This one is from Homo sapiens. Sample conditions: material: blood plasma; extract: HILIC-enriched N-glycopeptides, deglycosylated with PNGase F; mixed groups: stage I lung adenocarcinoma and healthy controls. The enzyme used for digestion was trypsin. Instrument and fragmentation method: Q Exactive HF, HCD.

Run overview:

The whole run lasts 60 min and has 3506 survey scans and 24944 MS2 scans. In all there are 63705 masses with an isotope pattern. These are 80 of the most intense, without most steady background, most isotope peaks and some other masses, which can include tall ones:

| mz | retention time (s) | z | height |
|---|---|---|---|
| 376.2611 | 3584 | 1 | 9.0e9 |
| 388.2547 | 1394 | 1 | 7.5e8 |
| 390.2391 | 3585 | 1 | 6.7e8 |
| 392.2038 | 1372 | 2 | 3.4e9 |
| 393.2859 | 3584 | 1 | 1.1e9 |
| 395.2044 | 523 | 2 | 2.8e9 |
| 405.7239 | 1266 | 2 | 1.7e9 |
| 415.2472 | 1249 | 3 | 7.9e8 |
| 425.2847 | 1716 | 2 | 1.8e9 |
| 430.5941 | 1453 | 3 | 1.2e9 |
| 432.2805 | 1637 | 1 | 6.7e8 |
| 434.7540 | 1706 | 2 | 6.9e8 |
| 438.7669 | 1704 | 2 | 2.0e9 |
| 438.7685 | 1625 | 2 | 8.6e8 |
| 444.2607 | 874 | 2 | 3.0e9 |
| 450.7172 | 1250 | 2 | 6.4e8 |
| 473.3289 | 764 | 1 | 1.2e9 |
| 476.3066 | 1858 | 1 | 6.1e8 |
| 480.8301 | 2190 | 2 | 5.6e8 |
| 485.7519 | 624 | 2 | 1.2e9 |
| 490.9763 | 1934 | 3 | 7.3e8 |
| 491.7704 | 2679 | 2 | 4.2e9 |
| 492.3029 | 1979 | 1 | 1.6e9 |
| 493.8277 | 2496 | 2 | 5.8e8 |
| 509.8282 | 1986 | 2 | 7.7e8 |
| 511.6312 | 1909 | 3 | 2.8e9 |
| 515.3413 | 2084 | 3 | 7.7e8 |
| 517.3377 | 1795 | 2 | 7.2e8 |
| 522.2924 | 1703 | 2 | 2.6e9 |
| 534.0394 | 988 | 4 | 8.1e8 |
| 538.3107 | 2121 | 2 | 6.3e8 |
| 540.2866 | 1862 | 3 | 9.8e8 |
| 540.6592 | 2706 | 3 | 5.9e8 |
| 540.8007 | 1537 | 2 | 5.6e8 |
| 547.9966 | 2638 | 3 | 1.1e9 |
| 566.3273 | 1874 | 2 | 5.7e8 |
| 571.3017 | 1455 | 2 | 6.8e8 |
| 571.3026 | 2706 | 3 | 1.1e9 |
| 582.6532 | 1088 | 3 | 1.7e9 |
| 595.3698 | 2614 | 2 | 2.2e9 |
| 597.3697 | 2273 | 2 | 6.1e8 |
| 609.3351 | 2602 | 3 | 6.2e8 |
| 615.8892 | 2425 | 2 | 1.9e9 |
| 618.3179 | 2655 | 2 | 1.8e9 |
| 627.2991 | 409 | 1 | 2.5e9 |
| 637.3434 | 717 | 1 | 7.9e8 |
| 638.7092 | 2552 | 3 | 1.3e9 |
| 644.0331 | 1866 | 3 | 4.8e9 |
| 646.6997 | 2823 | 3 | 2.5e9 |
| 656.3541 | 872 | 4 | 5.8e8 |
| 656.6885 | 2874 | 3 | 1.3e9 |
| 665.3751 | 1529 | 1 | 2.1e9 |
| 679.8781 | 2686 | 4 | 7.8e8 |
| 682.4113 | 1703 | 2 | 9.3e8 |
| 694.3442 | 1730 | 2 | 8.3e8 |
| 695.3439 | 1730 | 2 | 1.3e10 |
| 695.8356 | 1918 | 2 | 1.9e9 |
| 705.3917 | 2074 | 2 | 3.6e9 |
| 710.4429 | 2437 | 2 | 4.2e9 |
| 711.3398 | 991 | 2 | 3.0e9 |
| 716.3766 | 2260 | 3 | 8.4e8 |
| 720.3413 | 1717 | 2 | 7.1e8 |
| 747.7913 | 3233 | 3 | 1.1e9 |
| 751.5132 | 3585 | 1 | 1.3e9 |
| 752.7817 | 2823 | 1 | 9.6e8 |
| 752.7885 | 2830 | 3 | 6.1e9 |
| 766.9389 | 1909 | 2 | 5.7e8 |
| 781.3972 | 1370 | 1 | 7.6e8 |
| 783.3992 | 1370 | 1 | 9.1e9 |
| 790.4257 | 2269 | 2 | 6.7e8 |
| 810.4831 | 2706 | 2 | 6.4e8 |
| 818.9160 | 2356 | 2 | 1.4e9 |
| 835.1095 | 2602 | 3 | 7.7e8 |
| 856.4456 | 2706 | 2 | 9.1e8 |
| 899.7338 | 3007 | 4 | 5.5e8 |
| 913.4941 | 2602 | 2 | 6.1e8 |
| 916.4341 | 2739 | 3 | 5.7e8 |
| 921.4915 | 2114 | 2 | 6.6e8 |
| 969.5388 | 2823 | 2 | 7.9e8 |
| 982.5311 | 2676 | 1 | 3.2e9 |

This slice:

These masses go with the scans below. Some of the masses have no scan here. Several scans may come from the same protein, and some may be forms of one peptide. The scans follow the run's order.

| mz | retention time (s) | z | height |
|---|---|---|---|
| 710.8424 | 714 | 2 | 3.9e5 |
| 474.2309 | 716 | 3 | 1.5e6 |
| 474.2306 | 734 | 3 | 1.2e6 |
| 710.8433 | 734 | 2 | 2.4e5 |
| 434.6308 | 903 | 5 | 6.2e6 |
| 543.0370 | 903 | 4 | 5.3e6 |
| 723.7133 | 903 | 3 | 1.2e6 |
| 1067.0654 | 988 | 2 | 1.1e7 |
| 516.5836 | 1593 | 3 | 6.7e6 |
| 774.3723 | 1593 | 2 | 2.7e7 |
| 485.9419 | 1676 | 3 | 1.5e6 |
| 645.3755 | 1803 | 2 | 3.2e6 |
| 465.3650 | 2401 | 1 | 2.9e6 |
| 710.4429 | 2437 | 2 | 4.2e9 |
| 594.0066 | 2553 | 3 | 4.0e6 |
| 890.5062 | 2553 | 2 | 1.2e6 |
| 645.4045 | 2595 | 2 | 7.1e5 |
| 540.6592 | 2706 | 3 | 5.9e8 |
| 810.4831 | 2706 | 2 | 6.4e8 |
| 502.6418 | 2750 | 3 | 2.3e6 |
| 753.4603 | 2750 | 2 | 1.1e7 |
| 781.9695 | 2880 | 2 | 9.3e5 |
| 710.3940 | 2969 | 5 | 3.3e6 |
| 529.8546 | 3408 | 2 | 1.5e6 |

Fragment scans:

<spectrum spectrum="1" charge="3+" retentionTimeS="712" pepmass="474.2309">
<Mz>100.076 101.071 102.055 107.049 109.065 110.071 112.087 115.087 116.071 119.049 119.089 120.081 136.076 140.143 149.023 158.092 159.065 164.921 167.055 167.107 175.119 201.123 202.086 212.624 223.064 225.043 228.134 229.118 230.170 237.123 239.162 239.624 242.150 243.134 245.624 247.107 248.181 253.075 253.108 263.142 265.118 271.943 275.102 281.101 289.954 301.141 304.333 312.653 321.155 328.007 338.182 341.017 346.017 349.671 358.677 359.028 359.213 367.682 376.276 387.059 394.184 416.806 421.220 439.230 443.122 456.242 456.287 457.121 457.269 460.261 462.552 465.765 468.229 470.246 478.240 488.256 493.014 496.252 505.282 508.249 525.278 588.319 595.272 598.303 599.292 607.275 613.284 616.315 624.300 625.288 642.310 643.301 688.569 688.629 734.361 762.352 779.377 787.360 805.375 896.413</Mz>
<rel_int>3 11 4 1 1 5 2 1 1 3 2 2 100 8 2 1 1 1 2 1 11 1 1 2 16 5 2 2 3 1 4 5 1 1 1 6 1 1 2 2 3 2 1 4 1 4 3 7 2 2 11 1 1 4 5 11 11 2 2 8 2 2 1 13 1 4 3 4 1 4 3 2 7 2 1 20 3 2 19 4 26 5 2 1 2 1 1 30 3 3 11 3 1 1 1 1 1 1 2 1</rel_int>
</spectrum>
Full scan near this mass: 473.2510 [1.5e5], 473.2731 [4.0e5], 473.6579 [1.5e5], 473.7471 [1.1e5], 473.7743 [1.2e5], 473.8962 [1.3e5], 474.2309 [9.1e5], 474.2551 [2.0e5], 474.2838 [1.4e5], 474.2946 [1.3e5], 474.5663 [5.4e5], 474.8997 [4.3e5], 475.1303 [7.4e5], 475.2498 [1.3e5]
Interpreted peaks: imm. Q (101.071), imm. E (102.055), imm. R-NH3 (112.087), imm. Y (136.076), y_1-NH3 (158.092), y_1 (175.119), whole tag (230.170), TY-CO internal (237.123), TY-H2O internal (247.107), TY internal (265.118), y_2-NH3 (321.155), y_2 (338.182), b_1 (359.213), y_3-H2O (421.220), y_3 (439.230), a_2 (460.261), b_2-H2O (470.246), b_2 (488.256), y_4-H2O (508.249), a_3 (588.319), b_3-H2O (598.303), b_3-NH3 (599.292), b_3 (616.315), b_4-NH3 (762.352), b_4 (779.377)
Ranked matches: {"(+229.16)-EEQYNSTYR isolated at M+2": "99%"}
Source protein: Immunoglobulin gamma-1 heavy chain (P0DOX5) (or a close relative)

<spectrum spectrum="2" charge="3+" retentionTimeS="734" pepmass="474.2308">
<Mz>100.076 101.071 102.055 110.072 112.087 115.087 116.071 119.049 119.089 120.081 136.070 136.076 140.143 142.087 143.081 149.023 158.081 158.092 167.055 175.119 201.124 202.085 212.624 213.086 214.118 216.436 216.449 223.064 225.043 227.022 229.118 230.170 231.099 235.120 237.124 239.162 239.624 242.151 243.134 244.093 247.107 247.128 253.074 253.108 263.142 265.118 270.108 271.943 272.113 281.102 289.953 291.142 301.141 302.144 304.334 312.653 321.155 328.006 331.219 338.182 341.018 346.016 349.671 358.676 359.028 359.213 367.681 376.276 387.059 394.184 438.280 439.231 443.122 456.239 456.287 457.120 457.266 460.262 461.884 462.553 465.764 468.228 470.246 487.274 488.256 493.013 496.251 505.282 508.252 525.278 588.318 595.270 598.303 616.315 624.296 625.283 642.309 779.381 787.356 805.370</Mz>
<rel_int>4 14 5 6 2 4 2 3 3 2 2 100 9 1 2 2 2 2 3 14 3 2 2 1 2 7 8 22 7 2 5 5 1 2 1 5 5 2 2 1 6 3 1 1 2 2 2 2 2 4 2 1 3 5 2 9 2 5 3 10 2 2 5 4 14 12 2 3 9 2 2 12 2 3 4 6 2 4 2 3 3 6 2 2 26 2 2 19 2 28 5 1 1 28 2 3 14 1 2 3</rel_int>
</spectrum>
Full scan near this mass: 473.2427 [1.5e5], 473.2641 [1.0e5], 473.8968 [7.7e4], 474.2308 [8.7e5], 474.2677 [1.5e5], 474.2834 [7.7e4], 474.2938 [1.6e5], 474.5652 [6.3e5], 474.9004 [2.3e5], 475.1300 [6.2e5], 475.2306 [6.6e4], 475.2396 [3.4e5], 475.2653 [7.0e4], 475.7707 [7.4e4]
Interpreted peaks: imm. Q (101.071), imm. E (102.055), imm. R-NH3 (112.087), imm. Y (136.076), y_1-NH3 (158.092), y_1 (175.119), whole tag (230.170), y_2-NH3 (321.155), a_1 (331.219), y_2 (338.182), b_1 (359.213), y_3 (439.231), a_2 (460.262), b_2-H2O (470.246), b_2 (488.256), y_4-H2O (508.252), a_3 (588.318), b_3-H2O (598.303), b_3 (616.315), b_4 (779.381)
Ranked matches: {"(+229.16)-EEQYNSTYR isolated at M+2": "99%"}
Source protein: Immunoglobulin gamma-1 heavy chain (P0DOX5) (or a close relative)

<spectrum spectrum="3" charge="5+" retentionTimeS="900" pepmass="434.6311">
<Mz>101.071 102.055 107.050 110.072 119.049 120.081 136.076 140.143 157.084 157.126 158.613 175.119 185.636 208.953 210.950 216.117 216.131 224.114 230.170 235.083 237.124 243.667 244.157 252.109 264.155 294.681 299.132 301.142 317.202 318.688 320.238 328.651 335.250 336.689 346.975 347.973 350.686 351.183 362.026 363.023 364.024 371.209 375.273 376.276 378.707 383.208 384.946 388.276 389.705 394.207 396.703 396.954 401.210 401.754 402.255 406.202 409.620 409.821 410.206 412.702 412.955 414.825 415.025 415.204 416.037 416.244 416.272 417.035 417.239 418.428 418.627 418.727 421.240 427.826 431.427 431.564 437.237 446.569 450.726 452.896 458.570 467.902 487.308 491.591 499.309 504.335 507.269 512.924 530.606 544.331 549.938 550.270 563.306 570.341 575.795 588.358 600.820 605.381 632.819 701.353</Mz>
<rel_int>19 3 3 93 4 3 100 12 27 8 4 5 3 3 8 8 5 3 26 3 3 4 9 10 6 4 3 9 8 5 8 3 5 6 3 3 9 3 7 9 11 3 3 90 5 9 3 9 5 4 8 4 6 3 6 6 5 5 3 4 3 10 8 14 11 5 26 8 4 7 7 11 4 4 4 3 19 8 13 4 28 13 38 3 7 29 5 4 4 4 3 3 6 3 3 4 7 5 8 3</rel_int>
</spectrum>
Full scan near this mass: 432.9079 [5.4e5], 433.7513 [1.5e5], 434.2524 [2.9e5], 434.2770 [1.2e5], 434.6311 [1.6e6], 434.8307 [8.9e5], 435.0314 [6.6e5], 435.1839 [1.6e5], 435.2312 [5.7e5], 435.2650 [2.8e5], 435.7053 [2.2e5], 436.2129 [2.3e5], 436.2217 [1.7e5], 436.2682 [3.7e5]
Interpreted peaks: imm. Q (101.071), imm. E (102.055), imm. H (110.072), imm. Y (136.076), HN-CO internal (224.114), whole tag (230.170), y_2-NH3++ (244.157), HN internal (252.109), y_3-NH3++ (294.681), b_1 (317.202), b_4++ (350.686), y_1 (376.276), a_2 (388.276), b_5-H2O++ (406.202), b_5++ (415.204), b_2 (416.272), b_6++ (450.726), b_10+++ (467.902), y_2-NH3 (487.308), b_3-CH4SO (499.309), y_2 (504.335), b_7++ (507.269), b_3 (563.306), b_8++ (575.795), y_3-NH3 (588.358), y_3 (605.381), b_9++ (632.819), b_10++ (701.353)
Ranked matches: {"(+229.16)-SVM(+15.99)HEALHNHYTQK(+229.16)": "99%"}
Source protein: Immunoglobulin gamma-1 heavy chain (P0DOX5) (or a close relative)

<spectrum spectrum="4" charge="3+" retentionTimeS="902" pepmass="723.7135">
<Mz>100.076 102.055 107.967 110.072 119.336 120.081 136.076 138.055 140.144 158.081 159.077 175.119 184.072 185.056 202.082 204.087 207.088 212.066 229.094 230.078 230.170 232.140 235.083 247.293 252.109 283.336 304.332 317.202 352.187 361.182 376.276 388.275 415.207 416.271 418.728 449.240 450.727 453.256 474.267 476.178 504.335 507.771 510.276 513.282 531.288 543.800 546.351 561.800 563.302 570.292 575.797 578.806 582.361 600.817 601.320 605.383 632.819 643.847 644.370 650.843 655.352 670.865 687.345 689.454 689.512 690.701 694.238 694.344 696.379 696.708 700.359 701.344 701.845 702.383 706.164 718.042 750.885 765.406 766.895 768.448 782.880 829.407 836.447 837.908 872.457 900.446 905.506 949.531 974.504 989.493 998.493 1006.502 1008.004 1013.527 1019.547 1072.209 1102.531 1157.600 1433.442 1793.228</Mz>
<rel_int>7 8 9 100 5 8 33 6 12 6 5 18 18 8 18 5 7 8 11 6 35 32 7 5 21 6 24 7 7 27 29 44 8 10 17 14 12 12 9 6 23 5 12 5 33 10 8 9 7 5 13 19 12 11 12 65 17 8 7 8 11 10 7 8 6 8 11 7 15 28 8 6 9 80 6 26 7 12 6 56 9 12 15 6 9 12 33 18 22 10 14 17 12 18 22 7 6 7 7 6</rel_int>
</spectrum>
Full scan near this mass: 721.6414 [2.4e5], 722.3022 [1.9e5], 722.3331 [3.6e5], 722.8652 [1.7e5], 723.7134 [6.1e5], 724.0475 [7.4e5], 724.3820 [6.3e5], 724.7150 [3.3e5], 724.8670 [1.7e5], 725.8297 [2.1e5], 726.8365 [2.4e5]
The same neutral mass as scan 3, in a different charge state and at about the same time. Shared peaks include that scan's b_5++, b_6++, b_8++, b_9++, b_10++, y_1, y_2 and y_3.
Interpreted peaks: imm. E (102.055), imm. H (110.072), imm. Y (136.076), whole tag (230.170), HN internal (252.109), b_1 (317.202), y_1 (376.276), a_2 (388.275), b_5++ (415.207), b_2 (416.271), b_6++ (450.727), y_5++ (453.256), y_2 (504.335), y_6++ (510.276), b_3 (563.302), y_7-NH3++ (570.292), b_8++ (575.797), y_7++ (578.806), y_3 (605.383), b_9++ (632.819), y_9++ (670.865), b_4 (700.359), b_10++ (701.344), b_10++ 13C (701.845), parent-CH4SO+++ (702.383), parent-NH3+++ (718.042), b_5-CH4SO (765.406), y_4 (768.448), b_11++ (782.880), b_5 (829.407), b_6-CH4SO (836.447), b_6 (900.446), y_5 (905.506), b_7-CH4SO (949.531), b_7 (1013.527), y_6 (1019.547)
Ranked matches: {"(+229.16)-SVM(+15.99)HEALHNHYTQK(+229.16)": "99%"}
Source protein: Immunoglobulin gamma-1 heavy chain (P0DOX5) (or a close relative)

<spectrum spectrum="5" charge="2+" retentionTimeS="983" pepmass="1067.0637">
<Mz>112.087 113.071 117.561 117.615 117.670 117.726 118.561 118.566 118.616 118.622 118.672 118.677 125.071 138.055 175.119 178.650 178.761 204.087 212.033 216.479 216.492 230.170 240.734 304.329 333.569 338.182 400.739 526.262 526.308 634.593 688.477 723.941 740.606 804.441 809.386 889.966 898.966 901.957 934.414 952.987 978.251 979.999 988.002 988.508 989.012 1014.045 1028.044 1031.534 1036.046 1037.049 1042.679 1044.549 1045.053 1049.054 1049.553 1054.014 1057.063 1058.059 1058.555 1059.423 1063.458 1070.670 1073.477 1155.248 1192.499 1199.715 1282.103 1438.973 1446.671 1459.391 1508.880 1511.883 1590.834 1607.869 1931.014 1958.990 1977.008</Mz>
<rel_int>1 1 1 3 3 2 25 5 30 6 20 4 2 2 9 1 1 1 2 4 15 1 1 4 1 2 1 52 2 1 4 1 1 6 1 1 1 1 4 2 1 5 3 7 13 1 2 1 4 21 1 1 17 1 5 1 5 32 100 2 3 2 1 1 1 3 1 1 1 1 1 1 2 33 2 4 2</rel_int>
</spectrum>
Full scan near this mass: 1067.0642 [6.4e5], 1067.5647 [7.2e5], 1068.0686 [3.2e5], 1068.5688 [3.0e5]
Interpreted peaks: imm. R-NH3 (112.087), y_1 (175.119), whole tag (230.170), y_2 (338.182), y_4 (526.262), b_2 (688.477), a_5 (1042.679), parent-H2O++ (1057.063), b_5 (1070.670), b_6 (1199.715)
Ranked matches: {"(+229.16)-TK(+229.16)PREEQYN(+0.98)STYR isolated at M+2": "50%", "something unlisted": "50%"}
Source protein: Immunoglobulin gamma-1 heavy chain (P0DOX5) (or a close relative), if the peptide is right

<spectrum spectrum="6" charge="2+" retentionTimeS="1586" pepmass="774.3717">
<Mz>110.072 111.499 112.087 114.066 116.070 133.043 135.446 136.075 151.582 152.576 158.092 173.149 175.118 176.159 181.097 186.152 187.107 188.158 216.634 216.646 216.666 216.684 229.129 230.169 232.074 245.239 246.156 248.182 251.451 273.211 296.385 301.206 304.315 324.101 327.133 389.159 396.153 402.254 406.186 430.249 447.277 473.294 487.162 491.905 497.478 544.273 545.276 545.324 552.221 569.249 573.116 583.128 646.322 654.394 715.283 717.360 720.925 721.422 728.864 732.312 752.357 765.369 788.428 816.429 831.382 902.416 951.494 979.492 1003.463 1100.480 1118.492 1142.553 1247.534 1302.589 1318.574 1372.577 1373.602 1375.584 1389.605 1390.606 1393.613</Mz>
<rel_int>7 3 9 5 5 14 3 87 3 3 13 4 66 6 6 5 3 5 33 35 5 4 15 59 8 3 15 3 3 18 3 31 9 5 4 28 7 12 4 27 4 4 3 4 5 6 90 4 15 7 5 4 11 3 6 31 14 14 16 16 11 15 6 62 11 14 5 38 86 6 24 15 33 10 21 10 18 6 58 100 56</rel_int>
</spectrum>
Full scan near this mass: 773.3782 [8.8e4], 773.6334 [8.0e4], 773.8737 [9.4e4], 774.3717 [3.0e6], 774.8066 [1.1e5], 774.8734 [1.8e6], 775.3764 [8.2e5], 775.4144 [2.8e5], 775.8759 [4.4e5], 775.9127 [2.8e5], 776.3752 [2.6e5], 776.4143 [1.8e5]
Interpreted peaks: imm. R-NH3 (112.087), imm. C(cam) (133.043), imm. Y (136.075), y_1-NH3 (158.092), y_1 (175.118), y_2-NH3 (229.129), whole tag (230.169), C(+57.02)A internal (232.074), y_2 (246.156), a_1 (273.211), b_1 (301.206), YC(+57.02) internal (324.101), YY internal (327.133), y_3-NH3 (389.159), a_2 (402.254), y_3 (406.186), b_2 (430.249), YYC(+57.02) internal (487.162), b_3 (545.276), y_4-NH3 (552.221), y_4 (569.249), b_4 (646.322), y_5-NH3 (715.283), b_5 (717.360), y_5 (732.312), parent-H2O++ (765.369), a_6 (788.428), b_6 (816.429), y_6 (831.382), y_7 (902.416), a_7 (951.494), b_7 (979.492), y_8 (1003.463), y_9-H2O (1100.480), y_9 (1118.492), b_8 (1142.553), y_10 (1247.534), b_9 (1302.589)
Ranked matches: {"(+229.16)-AEDTAVYYC(+57.02)AR": "99%"}
Source protein: Immunoglobulin alpha-2 heavy chain (P0DOX2) (or a close relative)

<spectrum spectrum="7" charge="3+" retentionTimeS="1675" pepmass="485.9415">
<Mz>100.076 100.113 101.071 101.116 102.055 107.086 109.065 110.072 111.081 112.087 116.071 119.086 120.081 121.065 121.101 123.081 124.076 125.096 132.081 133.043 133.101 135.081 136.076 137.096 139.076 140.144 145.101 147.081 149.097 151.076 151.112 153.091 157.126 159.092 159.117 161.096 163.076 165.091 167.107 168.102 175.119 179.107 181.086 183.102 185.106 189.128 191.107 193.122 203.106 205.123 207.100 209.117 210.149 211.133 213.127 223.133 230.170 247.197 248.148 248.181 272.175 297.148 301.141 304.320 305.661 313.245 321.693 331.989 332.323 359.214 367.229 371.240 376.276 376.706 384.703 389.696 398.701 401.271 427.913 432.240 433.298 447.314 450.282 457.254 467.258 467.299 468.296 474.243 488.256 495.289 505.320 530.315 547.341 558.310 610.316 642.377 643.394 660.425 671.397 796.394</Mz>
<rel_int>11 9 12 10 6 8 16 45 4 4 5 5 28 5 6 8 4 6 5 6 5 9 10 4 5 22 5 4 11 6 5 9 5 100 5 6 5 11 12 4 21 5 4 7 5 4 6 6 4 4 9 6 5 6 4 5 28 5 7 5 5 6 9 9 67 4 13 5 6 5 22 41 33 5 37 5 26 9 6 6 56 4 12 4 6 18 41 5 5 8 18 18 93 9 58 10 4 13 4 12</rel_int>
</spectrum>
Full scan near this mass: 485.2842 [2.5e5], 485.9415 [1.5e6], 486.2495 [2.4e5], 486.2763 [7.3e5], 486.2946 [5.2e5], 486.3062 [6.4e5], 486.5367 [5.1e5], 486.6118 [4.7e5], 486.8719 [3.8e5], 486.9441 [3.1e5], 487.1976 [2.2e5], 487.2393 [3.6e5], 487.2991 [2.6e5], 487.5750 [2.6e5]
Interpreted peaks: imm. Q (101.071), imm. H (110.072), imm. W (159.092), whole tag (230.170), b_2++ (248.148), b_3-NH3++ (297.148), b_3++ (305.661), b_1 (367.229), y_1 (376.276), b_4-H2O++ (389.696), b_4++ (398.701), y_2 (433.298), a_2 (467.299), b_2 (495.289), y_3-NH3 (530.315), y_3 (547.341), b_3 (610.316), y_4-NH3 (643.394), y_4 (660.425), b_4 (796.394)
Ranked matches: {"(+229.16)-HQDWLNGK(+229.16)": "99%"}
Source protein: Immunoglobulin gamma-1 heavy chain (P0DOX5) (or a close relative)

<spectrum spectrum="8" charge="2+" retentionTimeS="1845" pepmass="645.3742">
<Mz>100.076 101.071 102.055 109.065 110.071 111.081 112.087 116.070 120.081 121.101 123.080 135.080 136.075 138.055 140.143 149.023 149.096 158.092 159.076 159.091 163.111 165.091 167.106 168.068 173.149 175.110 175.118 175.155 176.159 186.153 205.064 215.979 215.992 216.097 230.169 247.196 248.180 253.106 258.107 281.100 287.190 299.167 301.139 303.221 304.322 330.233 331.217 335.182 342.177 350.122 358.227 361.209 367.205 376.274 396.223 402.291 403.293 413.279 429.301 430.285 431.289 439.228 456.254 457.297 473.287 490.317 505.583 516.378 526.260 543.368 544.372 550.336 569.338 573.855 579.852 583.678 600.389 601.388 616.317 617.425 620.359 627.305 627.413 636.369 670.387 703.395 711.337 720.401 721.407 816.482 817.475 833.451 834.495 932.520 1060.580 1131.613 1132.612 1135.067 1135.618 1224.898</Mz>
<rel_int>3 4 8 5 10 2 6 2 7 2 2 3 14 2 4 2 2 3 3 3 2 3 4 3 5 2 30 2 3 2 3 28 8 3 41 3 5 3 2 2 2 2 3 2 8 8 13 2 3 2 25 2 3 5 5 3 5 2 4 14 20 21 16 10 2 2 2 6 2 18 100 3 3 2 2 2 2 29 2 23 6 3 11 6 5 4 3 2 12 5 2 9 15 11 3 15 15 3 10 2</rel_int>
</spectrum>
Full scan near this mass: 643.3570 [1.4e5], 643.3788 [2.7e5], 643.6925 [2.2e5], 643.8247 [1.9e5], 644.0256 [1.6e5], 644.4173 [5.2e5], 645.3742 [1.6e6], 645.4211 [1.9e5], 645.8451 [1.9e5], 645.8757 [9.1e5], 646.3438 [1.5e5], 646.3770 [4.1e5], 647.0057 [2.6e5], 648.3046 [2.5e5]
Interpreted peaks: imm. Q (101.071), imm. R-NH3 (112.087), imm. Y (136.075), y_1-NH3 (158.092), y_1 (175.118), whole tag (230.169), a_1 (330.233), y_3-NH3 (342.177), b_1 (358.227), a_2 (429.301), y_4-NH3 (439.228), y_4 (456.254), b_2 (457.297), y_5 (569.338), b_3 (620.359), parent-H2O++ (636.369), y_6 (670.387), b_4-H2O (703.395), b_4 (721.407), b_5-H2O (816.482), y_7 (833.451), b_5 (834.495), y_8 (932.520)
Ranked matches: {"(+229.16)-QVYTLPPSR": "99%"}
Source protein: Immunoglobulin gamma-1 heavy chain (P0DOX5) (or a close relative)

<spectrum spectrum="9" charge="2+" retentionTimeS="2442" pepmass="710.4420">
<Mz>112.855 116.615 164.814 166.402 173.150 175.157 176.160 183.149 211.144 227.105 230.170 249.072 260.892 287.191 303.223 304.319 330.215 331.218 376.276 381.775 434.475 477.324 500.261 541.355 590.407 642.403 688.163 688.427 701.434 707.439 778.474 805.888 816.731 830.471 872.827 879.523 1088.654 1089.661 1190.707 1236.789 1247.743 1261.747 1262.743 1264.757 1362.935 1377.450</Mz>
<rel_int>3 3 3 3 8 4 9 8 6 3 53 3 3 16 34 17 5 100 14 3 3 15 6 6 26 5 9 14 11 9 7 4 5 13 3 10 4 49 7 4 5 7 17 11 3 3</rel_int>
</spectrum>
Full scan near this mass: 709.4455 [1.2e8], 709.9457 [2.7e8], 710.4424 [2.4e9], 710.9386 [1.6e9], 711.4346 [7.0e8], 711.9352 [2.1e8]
Interpreted peaks: whole tag (230.170), a_1 (303.223), b_1 (331.218), y_1 (376.276), y_2 (477.324), b_3 (541.355), y_3 (590.407), b_4 (642.403)
Ranked matches: {"(+229.16)-TPLTAN(+0.98)ITK(+229.16) isolated at M+2": "80%", "(+229.16)-TPLTANITK(+229.16) isolated at M+3": "10%"}
Deamidation and a 13C precursor both add about 1 Da.
Source protein: Immunoglobulin alpha-2 heavy chain (P0DOX2) (or a close relative)

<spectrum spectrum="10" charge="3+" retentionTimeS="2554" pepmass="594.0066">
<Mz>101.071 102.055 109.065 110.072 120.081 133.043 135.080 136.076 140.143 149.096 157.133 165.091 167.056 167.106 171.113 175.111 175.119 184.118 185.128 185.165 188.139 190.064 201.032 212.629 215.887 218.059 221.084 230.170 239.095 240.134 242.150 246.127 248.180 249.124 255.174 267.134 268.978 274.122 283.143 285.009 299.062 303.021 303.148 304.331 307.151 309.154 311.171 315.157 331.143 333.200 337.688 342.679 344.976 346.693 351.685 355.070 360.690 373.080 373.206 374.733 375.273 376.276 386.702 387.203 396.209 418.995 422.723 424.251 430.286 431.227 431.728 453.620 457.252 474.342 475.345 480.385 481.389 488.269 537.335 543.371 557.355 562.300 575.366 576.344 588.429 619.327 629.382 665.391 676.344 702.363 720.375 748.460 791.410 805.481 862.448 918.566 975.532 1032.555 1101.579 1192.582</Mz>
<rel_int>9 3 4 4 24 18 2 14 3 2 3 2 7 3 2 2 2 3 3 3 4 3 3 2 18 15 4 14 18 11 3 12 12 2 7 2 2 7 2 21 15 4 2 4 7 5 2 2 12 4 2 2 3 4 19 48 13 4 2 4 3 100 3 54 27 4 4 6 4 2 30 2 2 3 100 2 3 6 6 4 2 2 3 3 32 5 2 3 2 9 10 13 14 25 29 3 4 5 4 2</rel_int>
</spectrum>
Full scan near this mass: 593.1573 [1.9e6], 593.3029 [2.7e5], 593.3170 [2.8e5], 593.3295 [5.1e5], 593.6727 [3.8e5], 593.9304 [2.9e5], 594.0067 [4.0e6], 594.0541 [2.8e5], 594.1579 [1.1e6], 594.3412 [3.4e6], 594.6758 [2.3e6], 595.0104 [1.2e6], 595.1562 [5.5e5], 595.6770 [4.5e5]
Interpreted peaks: imm. C(cam) (133.043), whole tag (230.170), ALG internal (242.150), LGC(+57.02) internal (331.143), y_4++ (374.733), y_1 (376.276), y_2 (475.345), b_4 (562.300), y_3 (588.429), b_5 (619.327), b_6-H2O (702.363), b_6 (720.375), y_4 (748.460), b_7 (791.410), y_5 (805.481), b_8 (862.448), y_6 (918.566), b_9 (975.532), b_10 (1032.555), b_11 (1192.582)
Ranked matches: {"(+229.16)-STSGGTAALGC(+57.02)LVK(+229.16)": "99%"}
Source protein: Immunoglobulin gamma-1 heavy chain (P0DOX5) (or a close relative)

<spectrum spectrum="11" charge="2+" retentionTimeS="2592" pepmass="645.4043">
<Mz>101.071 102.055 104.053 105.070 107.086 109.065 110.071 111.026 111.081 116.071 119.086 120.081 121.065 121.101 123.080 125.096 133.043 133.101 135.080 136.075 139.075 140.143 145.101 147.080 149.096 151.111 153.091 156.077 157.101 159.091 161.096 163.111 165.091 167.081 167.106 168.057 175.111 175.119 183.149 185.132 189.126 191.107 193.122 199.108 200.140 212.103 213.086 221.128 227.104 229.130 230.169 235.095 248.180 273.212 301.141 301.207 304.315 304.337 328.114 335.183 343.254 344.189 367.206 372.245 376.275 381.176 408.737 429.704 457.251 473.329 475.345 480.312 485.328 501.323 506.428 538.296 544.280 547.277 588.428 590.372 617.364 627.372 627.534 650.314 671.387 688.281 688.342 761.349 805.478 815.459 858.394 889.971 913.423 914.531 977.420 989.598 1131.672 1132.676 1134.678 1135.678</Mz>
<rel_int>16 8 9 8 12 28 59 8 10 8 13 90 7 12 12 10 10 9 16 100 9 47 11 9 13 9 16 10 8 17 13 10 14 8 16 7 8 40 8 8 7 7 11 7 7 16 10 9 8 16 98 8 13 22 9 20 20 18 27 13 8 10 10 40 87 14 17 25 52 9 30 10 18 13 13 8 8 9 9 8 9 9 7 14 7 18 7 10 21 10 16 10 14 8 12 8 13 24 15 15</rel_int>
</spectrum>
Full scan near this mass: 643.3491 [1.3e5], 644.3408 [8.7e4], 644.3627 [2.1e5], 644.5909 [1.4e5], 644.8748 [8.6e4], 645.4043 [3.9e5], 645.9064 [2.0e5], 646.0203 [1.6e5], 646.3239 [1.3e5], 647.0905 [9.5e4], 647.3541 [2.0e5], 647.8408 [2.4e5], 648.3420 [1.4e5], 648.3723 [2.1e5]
Relative to scan 10, this peptide measures about 490.20 Da lighter. The peaks in common include scan 10's y_1, y_2, y_3 and y_5. Moved by the same mass: scan 10's b_7 to 301.207 (b_1 here), b_8 to 372.245 (b_2 here), b_9 to 485.328 (b_3 here).
Interpreted peaks: imm. C(cam) (133.043), whole tag (230.169), a_1 (273.212), b_1 (301.207), b_2 (372.245), y_1 (376.275), y_2 (475.345), b_3 (485.328), y_3 (588.428), y_5 (805.478), b_6 (815.459), b_7 (914.531), y_7 (989.598)
Ranked matches: {"(+229.16)-AALGC(+57.02)LVK(+229.16)": "98%"}
Source protein: Immunoglobulin gamma-1 heavy chain (P0DOX5) (or a close relative)

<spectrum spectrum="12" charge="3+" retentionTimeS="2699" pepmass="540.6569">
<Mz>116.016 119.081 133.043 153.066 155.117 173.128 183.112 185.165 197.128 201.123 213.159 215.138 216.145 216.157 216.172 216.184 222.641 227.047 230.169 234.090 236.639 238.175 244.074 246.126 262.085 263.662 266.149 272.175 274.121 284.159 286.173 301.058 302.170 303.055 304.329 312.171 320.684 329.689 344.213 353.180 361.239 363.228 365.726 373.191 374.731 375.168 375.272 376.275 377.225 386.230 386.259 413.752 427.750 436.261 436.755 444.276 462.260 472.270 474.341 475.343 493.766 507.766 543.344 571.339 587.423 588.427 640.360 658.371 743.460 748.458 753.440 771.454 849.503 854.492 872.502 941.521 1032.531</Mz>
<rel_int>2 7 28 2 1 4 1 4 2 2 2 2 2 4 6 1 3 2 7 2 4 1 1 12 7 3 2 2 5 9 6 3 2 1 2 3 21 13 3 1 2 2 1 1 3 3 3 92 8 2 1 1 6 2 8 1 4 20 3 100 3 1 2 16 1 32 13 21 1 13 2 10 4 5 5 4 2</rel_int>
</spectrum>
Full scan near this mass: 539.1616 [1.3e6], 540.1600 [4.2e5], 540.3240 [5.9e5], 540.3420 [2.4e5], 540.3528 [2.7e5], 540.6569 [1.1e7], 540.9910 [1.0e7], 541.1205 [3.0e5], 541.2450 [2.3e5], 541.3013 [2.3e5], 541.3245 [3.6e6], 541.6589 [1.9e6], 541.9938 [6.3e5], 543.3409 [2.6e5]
Interpreted peaks: imm. C(cam) (133.043), SL-CO internal (173.128), SL-H2O internal (183.112), LV-CO internal (185.165), LT-H2O internal (197.128), SL internal (201.123), LV internal (213.159), LT internal (215.138), whole tag (230.169), TC(+57.02)-CO internal (234.090), y_2++ (238.175), TC(+57.02)-H2O internal (244.074), C(+57.02)L-CO internal (246.126), TC(+57.02) internal (262.085), C(+57.02)L internal (274.121), SLT-H2O internal (284.159), SLT internal (302.170), b_1 (344.213), C(+57.02)LV internal (373.191), y_4++ (374.731), LTC(+57.02) internal (375.168), y_1 (376.275), a_2 (444.276), b_2 (472.270), y_2 (475.343), a_3 (543.344), b_3 (571.339), y_3 (588.427), b_4-H2O (640.360), b_4 (658.371), a_5 (743.460), y_4 (748.458), b_5-H2O (753.440), b_5 (771.454), y_5 (849.503), b_6-H2O (854.492), b_6 (872.502), b_7 (1032.531)
Ranked matches: {"(+229.16)-NQVSLTC(+57.02)LVK(+229.16)": "99%"}
Source protein: Immunoglobulin gamma-1 heavy chain (P0DOX5) (or a close relative)

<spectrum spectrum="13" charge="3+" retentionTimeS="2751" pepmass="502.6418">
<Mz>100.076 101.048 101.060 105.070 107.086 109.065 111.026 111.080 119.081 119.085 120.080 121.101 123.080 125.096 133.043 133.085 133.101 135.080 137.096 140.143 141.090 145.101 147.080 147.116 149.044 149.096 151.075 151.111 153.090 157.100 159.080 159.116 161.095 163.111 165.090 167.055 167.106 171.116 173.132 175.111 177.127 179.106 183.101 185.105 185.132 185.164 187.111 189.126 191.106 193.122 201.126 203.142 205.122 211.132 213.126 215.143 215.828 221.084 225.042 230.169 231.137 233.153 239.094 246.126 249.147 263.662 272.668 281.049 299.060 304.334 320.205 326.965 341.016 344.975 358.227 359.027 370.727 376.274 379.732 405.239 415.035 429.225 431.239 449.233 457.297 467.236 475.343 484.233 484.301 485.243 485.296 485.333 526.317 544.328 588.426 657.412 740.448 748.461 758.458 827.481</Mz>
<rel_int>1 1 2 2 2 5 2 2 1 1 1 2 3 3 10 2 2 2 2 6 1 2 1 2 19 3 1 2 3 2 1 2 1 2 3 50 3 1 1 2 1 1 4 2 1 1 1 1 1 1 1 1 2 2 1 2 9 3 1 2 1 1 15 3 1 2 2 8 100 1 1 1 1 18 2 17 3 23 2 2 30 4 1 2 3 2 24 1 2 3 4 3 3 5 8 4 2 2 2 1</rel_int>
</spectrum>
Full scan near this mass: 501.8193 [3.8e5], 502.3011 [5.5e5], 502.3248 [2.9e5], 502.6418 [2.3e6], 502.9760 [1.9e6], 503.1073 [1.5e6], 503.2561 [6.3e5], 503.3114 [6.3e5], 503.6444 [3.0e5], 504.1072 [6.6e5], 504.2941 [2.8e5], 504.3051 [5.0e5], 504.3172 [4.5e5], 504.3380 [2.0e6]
Against scan 12, the neutral mass is about 114.05 Da lighter. The peaks in common include scan 12's y_1, y_2, y_3 and y_4. Shifted by that mass: that scan's b_2 to 358.227 (b_1 here), b_3 to 457.297 (b_2 here), b_4 to 544.328 (b_3 here), b_5 to 657.412 (b_4 here), b_6 to 758.458 (b_5 here).
Interpreted peaks: imm. C(cam) (133.043), whole tag (230.169), b_1 (358.227), y_1 (376.274), b_2 (457.297), y_2 (475.343), b_3-H2O (526.317), b_3 (544.328), y_3 (588.426), b_4 (657.412), b_5-H2O (740.448), y_4 (748.461), b_5 (758.458)
Ranked matches: {"(+229.16)-QVSLTC(+57.02)LVK(+229.16)": "99%"}
Source protein: Immunoglobulin gamma-1 heavy chain (P0DOX5) (or a close relative)

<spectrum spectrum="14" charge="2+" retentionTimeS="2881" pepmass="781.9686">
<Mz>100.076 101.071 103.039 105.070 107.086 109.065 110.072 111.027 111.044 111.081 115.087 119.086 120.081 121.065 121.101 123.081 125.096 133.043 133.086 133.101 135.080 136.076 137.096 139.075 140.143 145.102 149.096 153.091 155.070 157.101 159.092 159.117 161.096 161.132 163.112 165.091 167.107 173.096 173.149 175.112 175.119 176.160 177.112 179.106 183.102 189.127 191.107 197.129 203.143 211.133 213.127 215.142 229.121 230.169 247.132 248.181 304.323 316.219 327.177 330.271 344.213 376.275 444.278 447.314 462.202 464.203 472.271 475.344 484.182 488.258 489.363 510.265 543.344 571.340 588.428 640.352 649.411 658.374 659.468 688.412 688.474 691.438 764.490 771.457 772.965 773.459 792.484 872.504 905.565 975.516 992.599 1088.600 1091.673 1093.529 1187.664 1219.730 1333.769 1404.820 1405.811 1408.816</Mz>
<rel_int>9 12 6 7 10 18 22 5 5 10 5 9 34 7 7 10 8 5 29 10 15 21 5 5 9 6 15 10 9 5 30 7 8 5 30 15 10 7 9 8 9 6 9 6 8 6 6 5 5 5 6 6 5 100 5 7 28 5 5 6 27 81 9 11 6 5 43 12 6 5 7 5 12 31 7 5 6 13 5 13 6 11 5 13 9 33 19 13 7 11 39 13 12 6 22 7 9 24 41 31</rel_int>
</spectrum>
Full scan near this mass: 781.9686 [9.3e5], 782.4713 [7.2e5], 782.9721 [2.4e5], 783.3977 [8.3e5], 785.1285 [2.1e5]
Compared with scan 12, the neutral mass is about 57.03 Da lighter. Recurring here: scan 12's b_2, b_3, b_4, b_5, b_6, y_1, y_2 and y_3. Shifted by that mass: scan 12's b_7 to 975.516, y_4 to 691.438, y_5 to 792.484.
Interpreted peaks: imm. Q (101.071), whole tag (230.169), a_1 (316.219), b_1 (344.213), y_1 (376.275), a_2 (444.278), b_2 (472.271), y_2 (475.344), a_3 (543.344), b_3 (571.340), y_3 (588.428), b_4 (658.374), y_4 (691.438), b_5 (771.457), parent-H2O++ (772.965), parent-NH3++ (773.459), y_5 (792.484), b_6 (872.504), y_6 (905.565), b_7 (975.516), y_7 (992.599), b_8 (1088.600), y_8 (1091.673), b_9 (1187.664), y_9 (1219.730)
Ranked matches: {"(+229.16)-NQVSLTCLVK(+229.16)": "99%"}
Source protein: Immunoglobulin gamma-1 heavy chain (P0DOX5) (or a close relative)

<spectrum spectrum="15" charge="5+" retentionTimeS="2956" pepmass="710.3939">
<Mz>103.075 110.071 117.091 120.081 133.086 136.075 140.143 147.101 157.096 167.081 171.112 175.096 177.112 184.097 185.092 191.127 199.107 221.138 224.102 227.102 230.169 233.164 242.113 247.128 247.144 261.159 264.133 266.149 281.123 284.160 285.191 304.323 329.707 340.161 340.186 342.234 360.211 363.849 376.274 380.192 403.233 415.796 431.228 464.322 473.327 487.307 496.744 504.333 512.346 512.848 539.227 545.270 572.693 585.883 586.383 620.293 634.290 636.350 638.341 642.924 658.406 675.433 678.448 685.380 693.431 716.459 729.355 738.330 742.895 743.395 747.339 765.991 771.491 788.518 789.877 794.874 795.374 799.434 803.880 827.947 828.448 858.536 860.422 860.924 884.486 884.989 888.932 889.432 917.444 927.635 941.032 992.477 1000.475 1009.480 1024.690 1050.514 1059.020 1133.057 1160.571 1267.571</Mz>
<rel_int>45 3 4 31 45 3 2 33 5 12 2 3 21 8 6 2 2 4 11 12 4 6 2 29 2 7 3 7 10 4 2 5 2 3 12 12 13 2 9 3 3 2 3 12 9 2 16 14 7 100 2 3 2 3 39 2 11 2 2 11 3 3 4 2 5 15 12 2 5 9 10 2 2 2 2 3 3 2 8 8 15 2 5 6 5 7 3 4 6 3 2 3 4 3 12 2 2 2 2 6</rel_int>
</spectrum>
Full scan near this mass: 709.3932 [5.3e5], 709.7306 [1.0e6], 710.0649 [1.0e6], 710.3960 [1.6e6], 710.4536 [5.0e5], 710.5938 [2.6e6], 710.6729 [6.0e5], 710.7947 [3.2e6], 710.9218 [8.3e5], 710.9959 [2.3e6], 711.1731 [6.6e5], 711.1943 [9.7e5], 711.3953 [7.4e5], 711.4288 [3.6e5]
Interpreted peaks: imm. H (110.071), imm. F (120.081), PS-CO internal (157.096), PS-H2O internal (167.081), LG internal (171.112), PS internal (185.092), PE-CO internal (199.107), GPS-H2O internal (224.102), PE internal (227.102), whole tag (230.169), FL-CO internal (233.164), GPS internal (242.113), VF internal (247.144), FL internal (261.159), PAP internal (266.149), PSV internal (284.160), PEL internal (340.186), y_5+++ (342.234), y_1 (376.274), y_3++ (415.796), PSVF internal (431.228), y_4++ (464.322), y_2 (473.327), y_5-NH3++ (504.333), y_5++ (512.848), P(+15.99)PC(+57.02)PA internal (539.227), y_6++ (586.383), b_9++ (634.290), y_7++ (642.924), y_8++ (716.459), b_4 (729.355), b_11-H2O++ (738.330), b_11++ (747.339), y_9++ (765.991), b_12-H2O++ (794.874), b_12-H2O++ 13C (795.374), b_12++ (803.880), b_13++ (860.422), b_13++ 13C (860.924), b_14++ (888.932), b_14++ 13C (889.432), b_15++ (917.444), y_4 (927.635), b_17-H2O++ (1000.475), b_17++ (1009.480), y_5 (1024.690), b_18++ (1059.020), b_9 (1267.571)
Ranked matches: {"(+229.16)-THTC(+57.02)P(+15.99)PC(+57.02)PAPELLGGPSVFLFPPK(+229.16)PK(+229.16)": "25%", "(+229.16)-THTC(+57.02)PP(+15.99)C(+57.02)PAPELLGGPSVFLFPPK(+229.16)PK(+229.16)": "25%", "(+229.16)-THTC(+57.02)PPC(+57.02)P(+15.99)APELLGGPSVFLFPPK(+229.16)PK(+229.16)": "25%", "something unlisted": "25%"}
The doubt is over which residue is modified.
Source protein: Immunoglobulin gamma-1 heavy chain (P0DOX5) (or a close relative), if the peptide is right

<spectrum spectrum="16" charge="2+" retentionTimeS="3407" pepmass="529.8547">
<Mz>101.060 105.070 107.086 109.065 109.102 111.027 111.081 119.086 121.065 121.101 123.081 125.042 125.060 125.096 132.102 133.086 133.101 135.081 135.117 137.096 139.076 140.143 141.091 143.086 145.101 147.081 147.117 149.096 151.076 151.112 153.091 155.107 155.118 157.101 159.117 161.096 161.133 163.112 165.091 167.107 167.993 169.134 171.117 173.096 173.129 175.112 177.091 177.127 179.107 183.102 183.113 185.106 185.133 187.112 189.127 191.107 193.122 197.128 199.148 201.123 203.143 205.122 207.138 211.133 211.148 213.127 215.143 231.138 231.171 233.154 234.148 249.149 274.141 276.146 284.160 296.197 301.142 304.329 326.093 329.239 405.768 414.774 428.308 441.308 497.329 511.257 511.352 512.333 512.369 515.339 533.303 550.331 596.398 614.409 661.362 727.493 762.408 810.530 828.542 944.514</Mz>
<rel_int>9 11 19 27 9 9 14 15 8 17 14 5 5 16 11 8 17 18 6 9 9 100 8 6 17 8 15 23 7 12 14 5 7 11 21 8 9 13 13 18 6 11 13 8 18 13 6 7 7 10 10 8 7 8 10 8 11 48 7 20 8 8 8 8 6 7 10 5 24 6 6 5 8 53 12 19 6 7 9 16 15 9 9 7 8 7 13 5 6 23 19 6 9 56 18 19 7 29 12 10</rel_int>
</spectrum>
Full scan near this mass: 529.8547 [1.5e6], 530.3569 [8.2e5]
Interpreted peaks: y_1 (132.102), y_2 (231.171), b_1 (329.239), b_2 (428.308), b_3-H2O (497.329), b_3 (515.339), b_4-H2O (596.398), b_4 (614.409), b_5 (727.493), b_6-H2O (810.530), b_6 (828.542)
Ranked matches: {"(+229.16)-VVSVLTVL": "99%"}
Source protein: Immunoglobulin gamma-1 heavy chain (P0DOX5) (or a close relative)

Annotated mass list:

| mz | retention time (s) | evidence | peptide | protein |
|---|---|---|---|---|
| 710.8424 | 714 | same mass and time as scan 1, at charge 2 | (+229.16)-EEQYNSTYR isolated at M+2 | Immunoglobulin gamma-1 heavy chain (P0DOX5) (or a close relative) |
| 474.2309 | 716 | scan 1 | (+229.16)-EEQYNSTYR isolated at M+2 | Immunoglobulin gamma-1 heavy chain (P0DOX5) (or a close relative) |
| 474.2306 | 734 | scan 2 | (+229.16)-EEQYNSTYR isolated at M+2 | Immunoglobulin gamma-1 heavy chain (P0DOX5) (or a close relative) |
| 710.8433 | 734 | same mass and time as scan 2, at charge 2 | (+229.16)-EEQYNSTYR isolated at M+2 | Immunoglobulin gamma-1 heavy chain (P0DOX5) (or a close relative) |
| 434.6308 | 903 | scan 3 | (+229.16)-SVM(+15.99)HEALHNHYTQK(+229.16) | Immunoglobulin gamma-1 heavy chain (P0DOX5) (or a close relative) |
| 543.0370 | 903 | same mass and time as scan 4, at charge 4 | (+229.16)-SVM(+15.99)HEALHNHYTQK(+229.16) | Immunoglobulin gamma-1 heavy chain (P0DOX5) (or a close relative) |
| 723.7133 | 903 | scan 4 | (+229.16)-SVM(+15.99)HEALHNHYTQK(+229.16) | Immunoglobulin gamma-1 heavy chain (P0DOX5) (or a close relative) |
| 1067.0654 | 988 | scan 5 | (+229.16)-TK(+229.16)PREEQYN(+0.98)STYR isolated at M+2 (uncertain) | Immunoglobulin gamma-1 heavy chain (P0DOX5) (or a close relative), if the peptide is right |
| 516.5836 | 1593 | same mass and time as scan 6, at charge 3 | (+229.16)-AEDTAVYYC(+57.02)AR | Immunoglobulin alpha-2 heavy chain (P0DOX2) (or a close relative) |
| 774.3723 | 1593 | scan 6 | (+229.16)-AEDTAVYYC(+57.02)AR | Immunoglobulin alpha-2 heavy chain (P0DOX2) (or a close relative) |
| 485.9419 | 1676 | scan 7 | (+229.16)-HQDWLNGK(+229.16) | Immunoglobulin gamma-1 heavy chain (P0DOX5) (or a close relative) |
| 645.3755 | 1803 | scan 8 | (+229.16)-QVYTLPPSR | Immunoglobulin gamma-1 heavy chain (P0DOX5) (or a close relative) |
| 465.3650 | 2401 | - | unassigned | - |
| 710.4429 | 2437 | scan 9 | (+229.16)-TPLTAN(+0.98)ITK(+229.16) isolated at M+2 (uncertain) | Immunoglobulin alpha-2 heavy chain (P0DOX2) (or a close relative) |
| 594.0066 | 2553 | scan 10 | (+229.16)-STSGGTAALGC(+57.02)LVK(+229.16) | Immunoglobulin gamma-1 heavy chain (P0DOX5) (or a close relative) |
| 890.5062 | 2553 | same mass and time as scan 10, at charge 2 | (+229.16)-STSGGTAALGC(+57.02)LVK(+229.16) | Immunoglobulin gamma-1 heavy chain (P0DOX5) (or a close relative) |
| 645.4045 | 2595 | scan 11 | (+229.16)-AALGC(+57.02)LVK(+229.16) | Immunoglobulin gamma-1 heavy chain (P0DOX5) (or a close relative) |
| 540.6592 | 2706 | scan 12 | (+229.16)-NQVSLTC(+57.02)LVK(+229.16) | Immunoglobulin gamma-1 heavy chain (P0DOX5) (or a close relative) |
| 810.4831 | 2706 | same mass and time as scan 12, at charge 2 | (+229.16)-NQVSLTC(+57.02)LVK(+229.16) | Immunoglobulin gamma-1 heavy chain (P0DOX5) (or a close relative) |
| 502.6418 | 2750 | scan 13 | (+229.16)-QVSLTC(+57.02)LVK(+229.16) | Immunoglobulin gamma-1 heavy chain (P0DOX5) (or a close relative) |
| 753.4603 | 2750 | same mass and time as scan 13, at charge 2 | (+229.16)-QVSLTC(+57.02)LVK(+229.16) | Immunoglobulin gamma-1 heavy chain (P0DOX5) (or a close relative) |
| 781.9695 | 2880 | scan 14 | (+229.16)-NQVSLTCLVK(+229.16) | Immunoglobulin gamma-1 heavy chain (P0DOX5) (or a close relative) |
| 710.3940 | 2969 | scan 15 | (+229.16)-THTC(+57.02)P(+15.99)PC(+57.02)PAPELLGGPSVFLFPPK(+229.16)PK(+229.16) (only a guess) | Immunoglobulin gamma-1 heavy chain (P0DOX5) (or a close relative), if the peptide is right |
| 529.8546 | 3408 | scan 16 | (+229.16)-VVSVLTVL | Immunoglobulin gamma-1 heavy chain (P0DOX5) (or a close relative) |

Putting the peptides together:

- Scans 1, 2, 3, 4, 7, 8, 10, 11, 12, 13, 14 and 16: 9 peptides of Immunoglobulin gamma-1 heavy chain (P0DOX5). These scans cover residues 136-149, 295-319, 349-357, 363-372 and 428-441 of its 449 residues. Each could also come from a close relative. Scans 5 and 15 may belong here too.
- Scans 6 and 9: 2 peptides of Immunoglobulin alpha-2 heavy chain (P0DOX2). These scans cover residues 87-97 and 315-323 of its 455 residues. Each could also come from a close relative.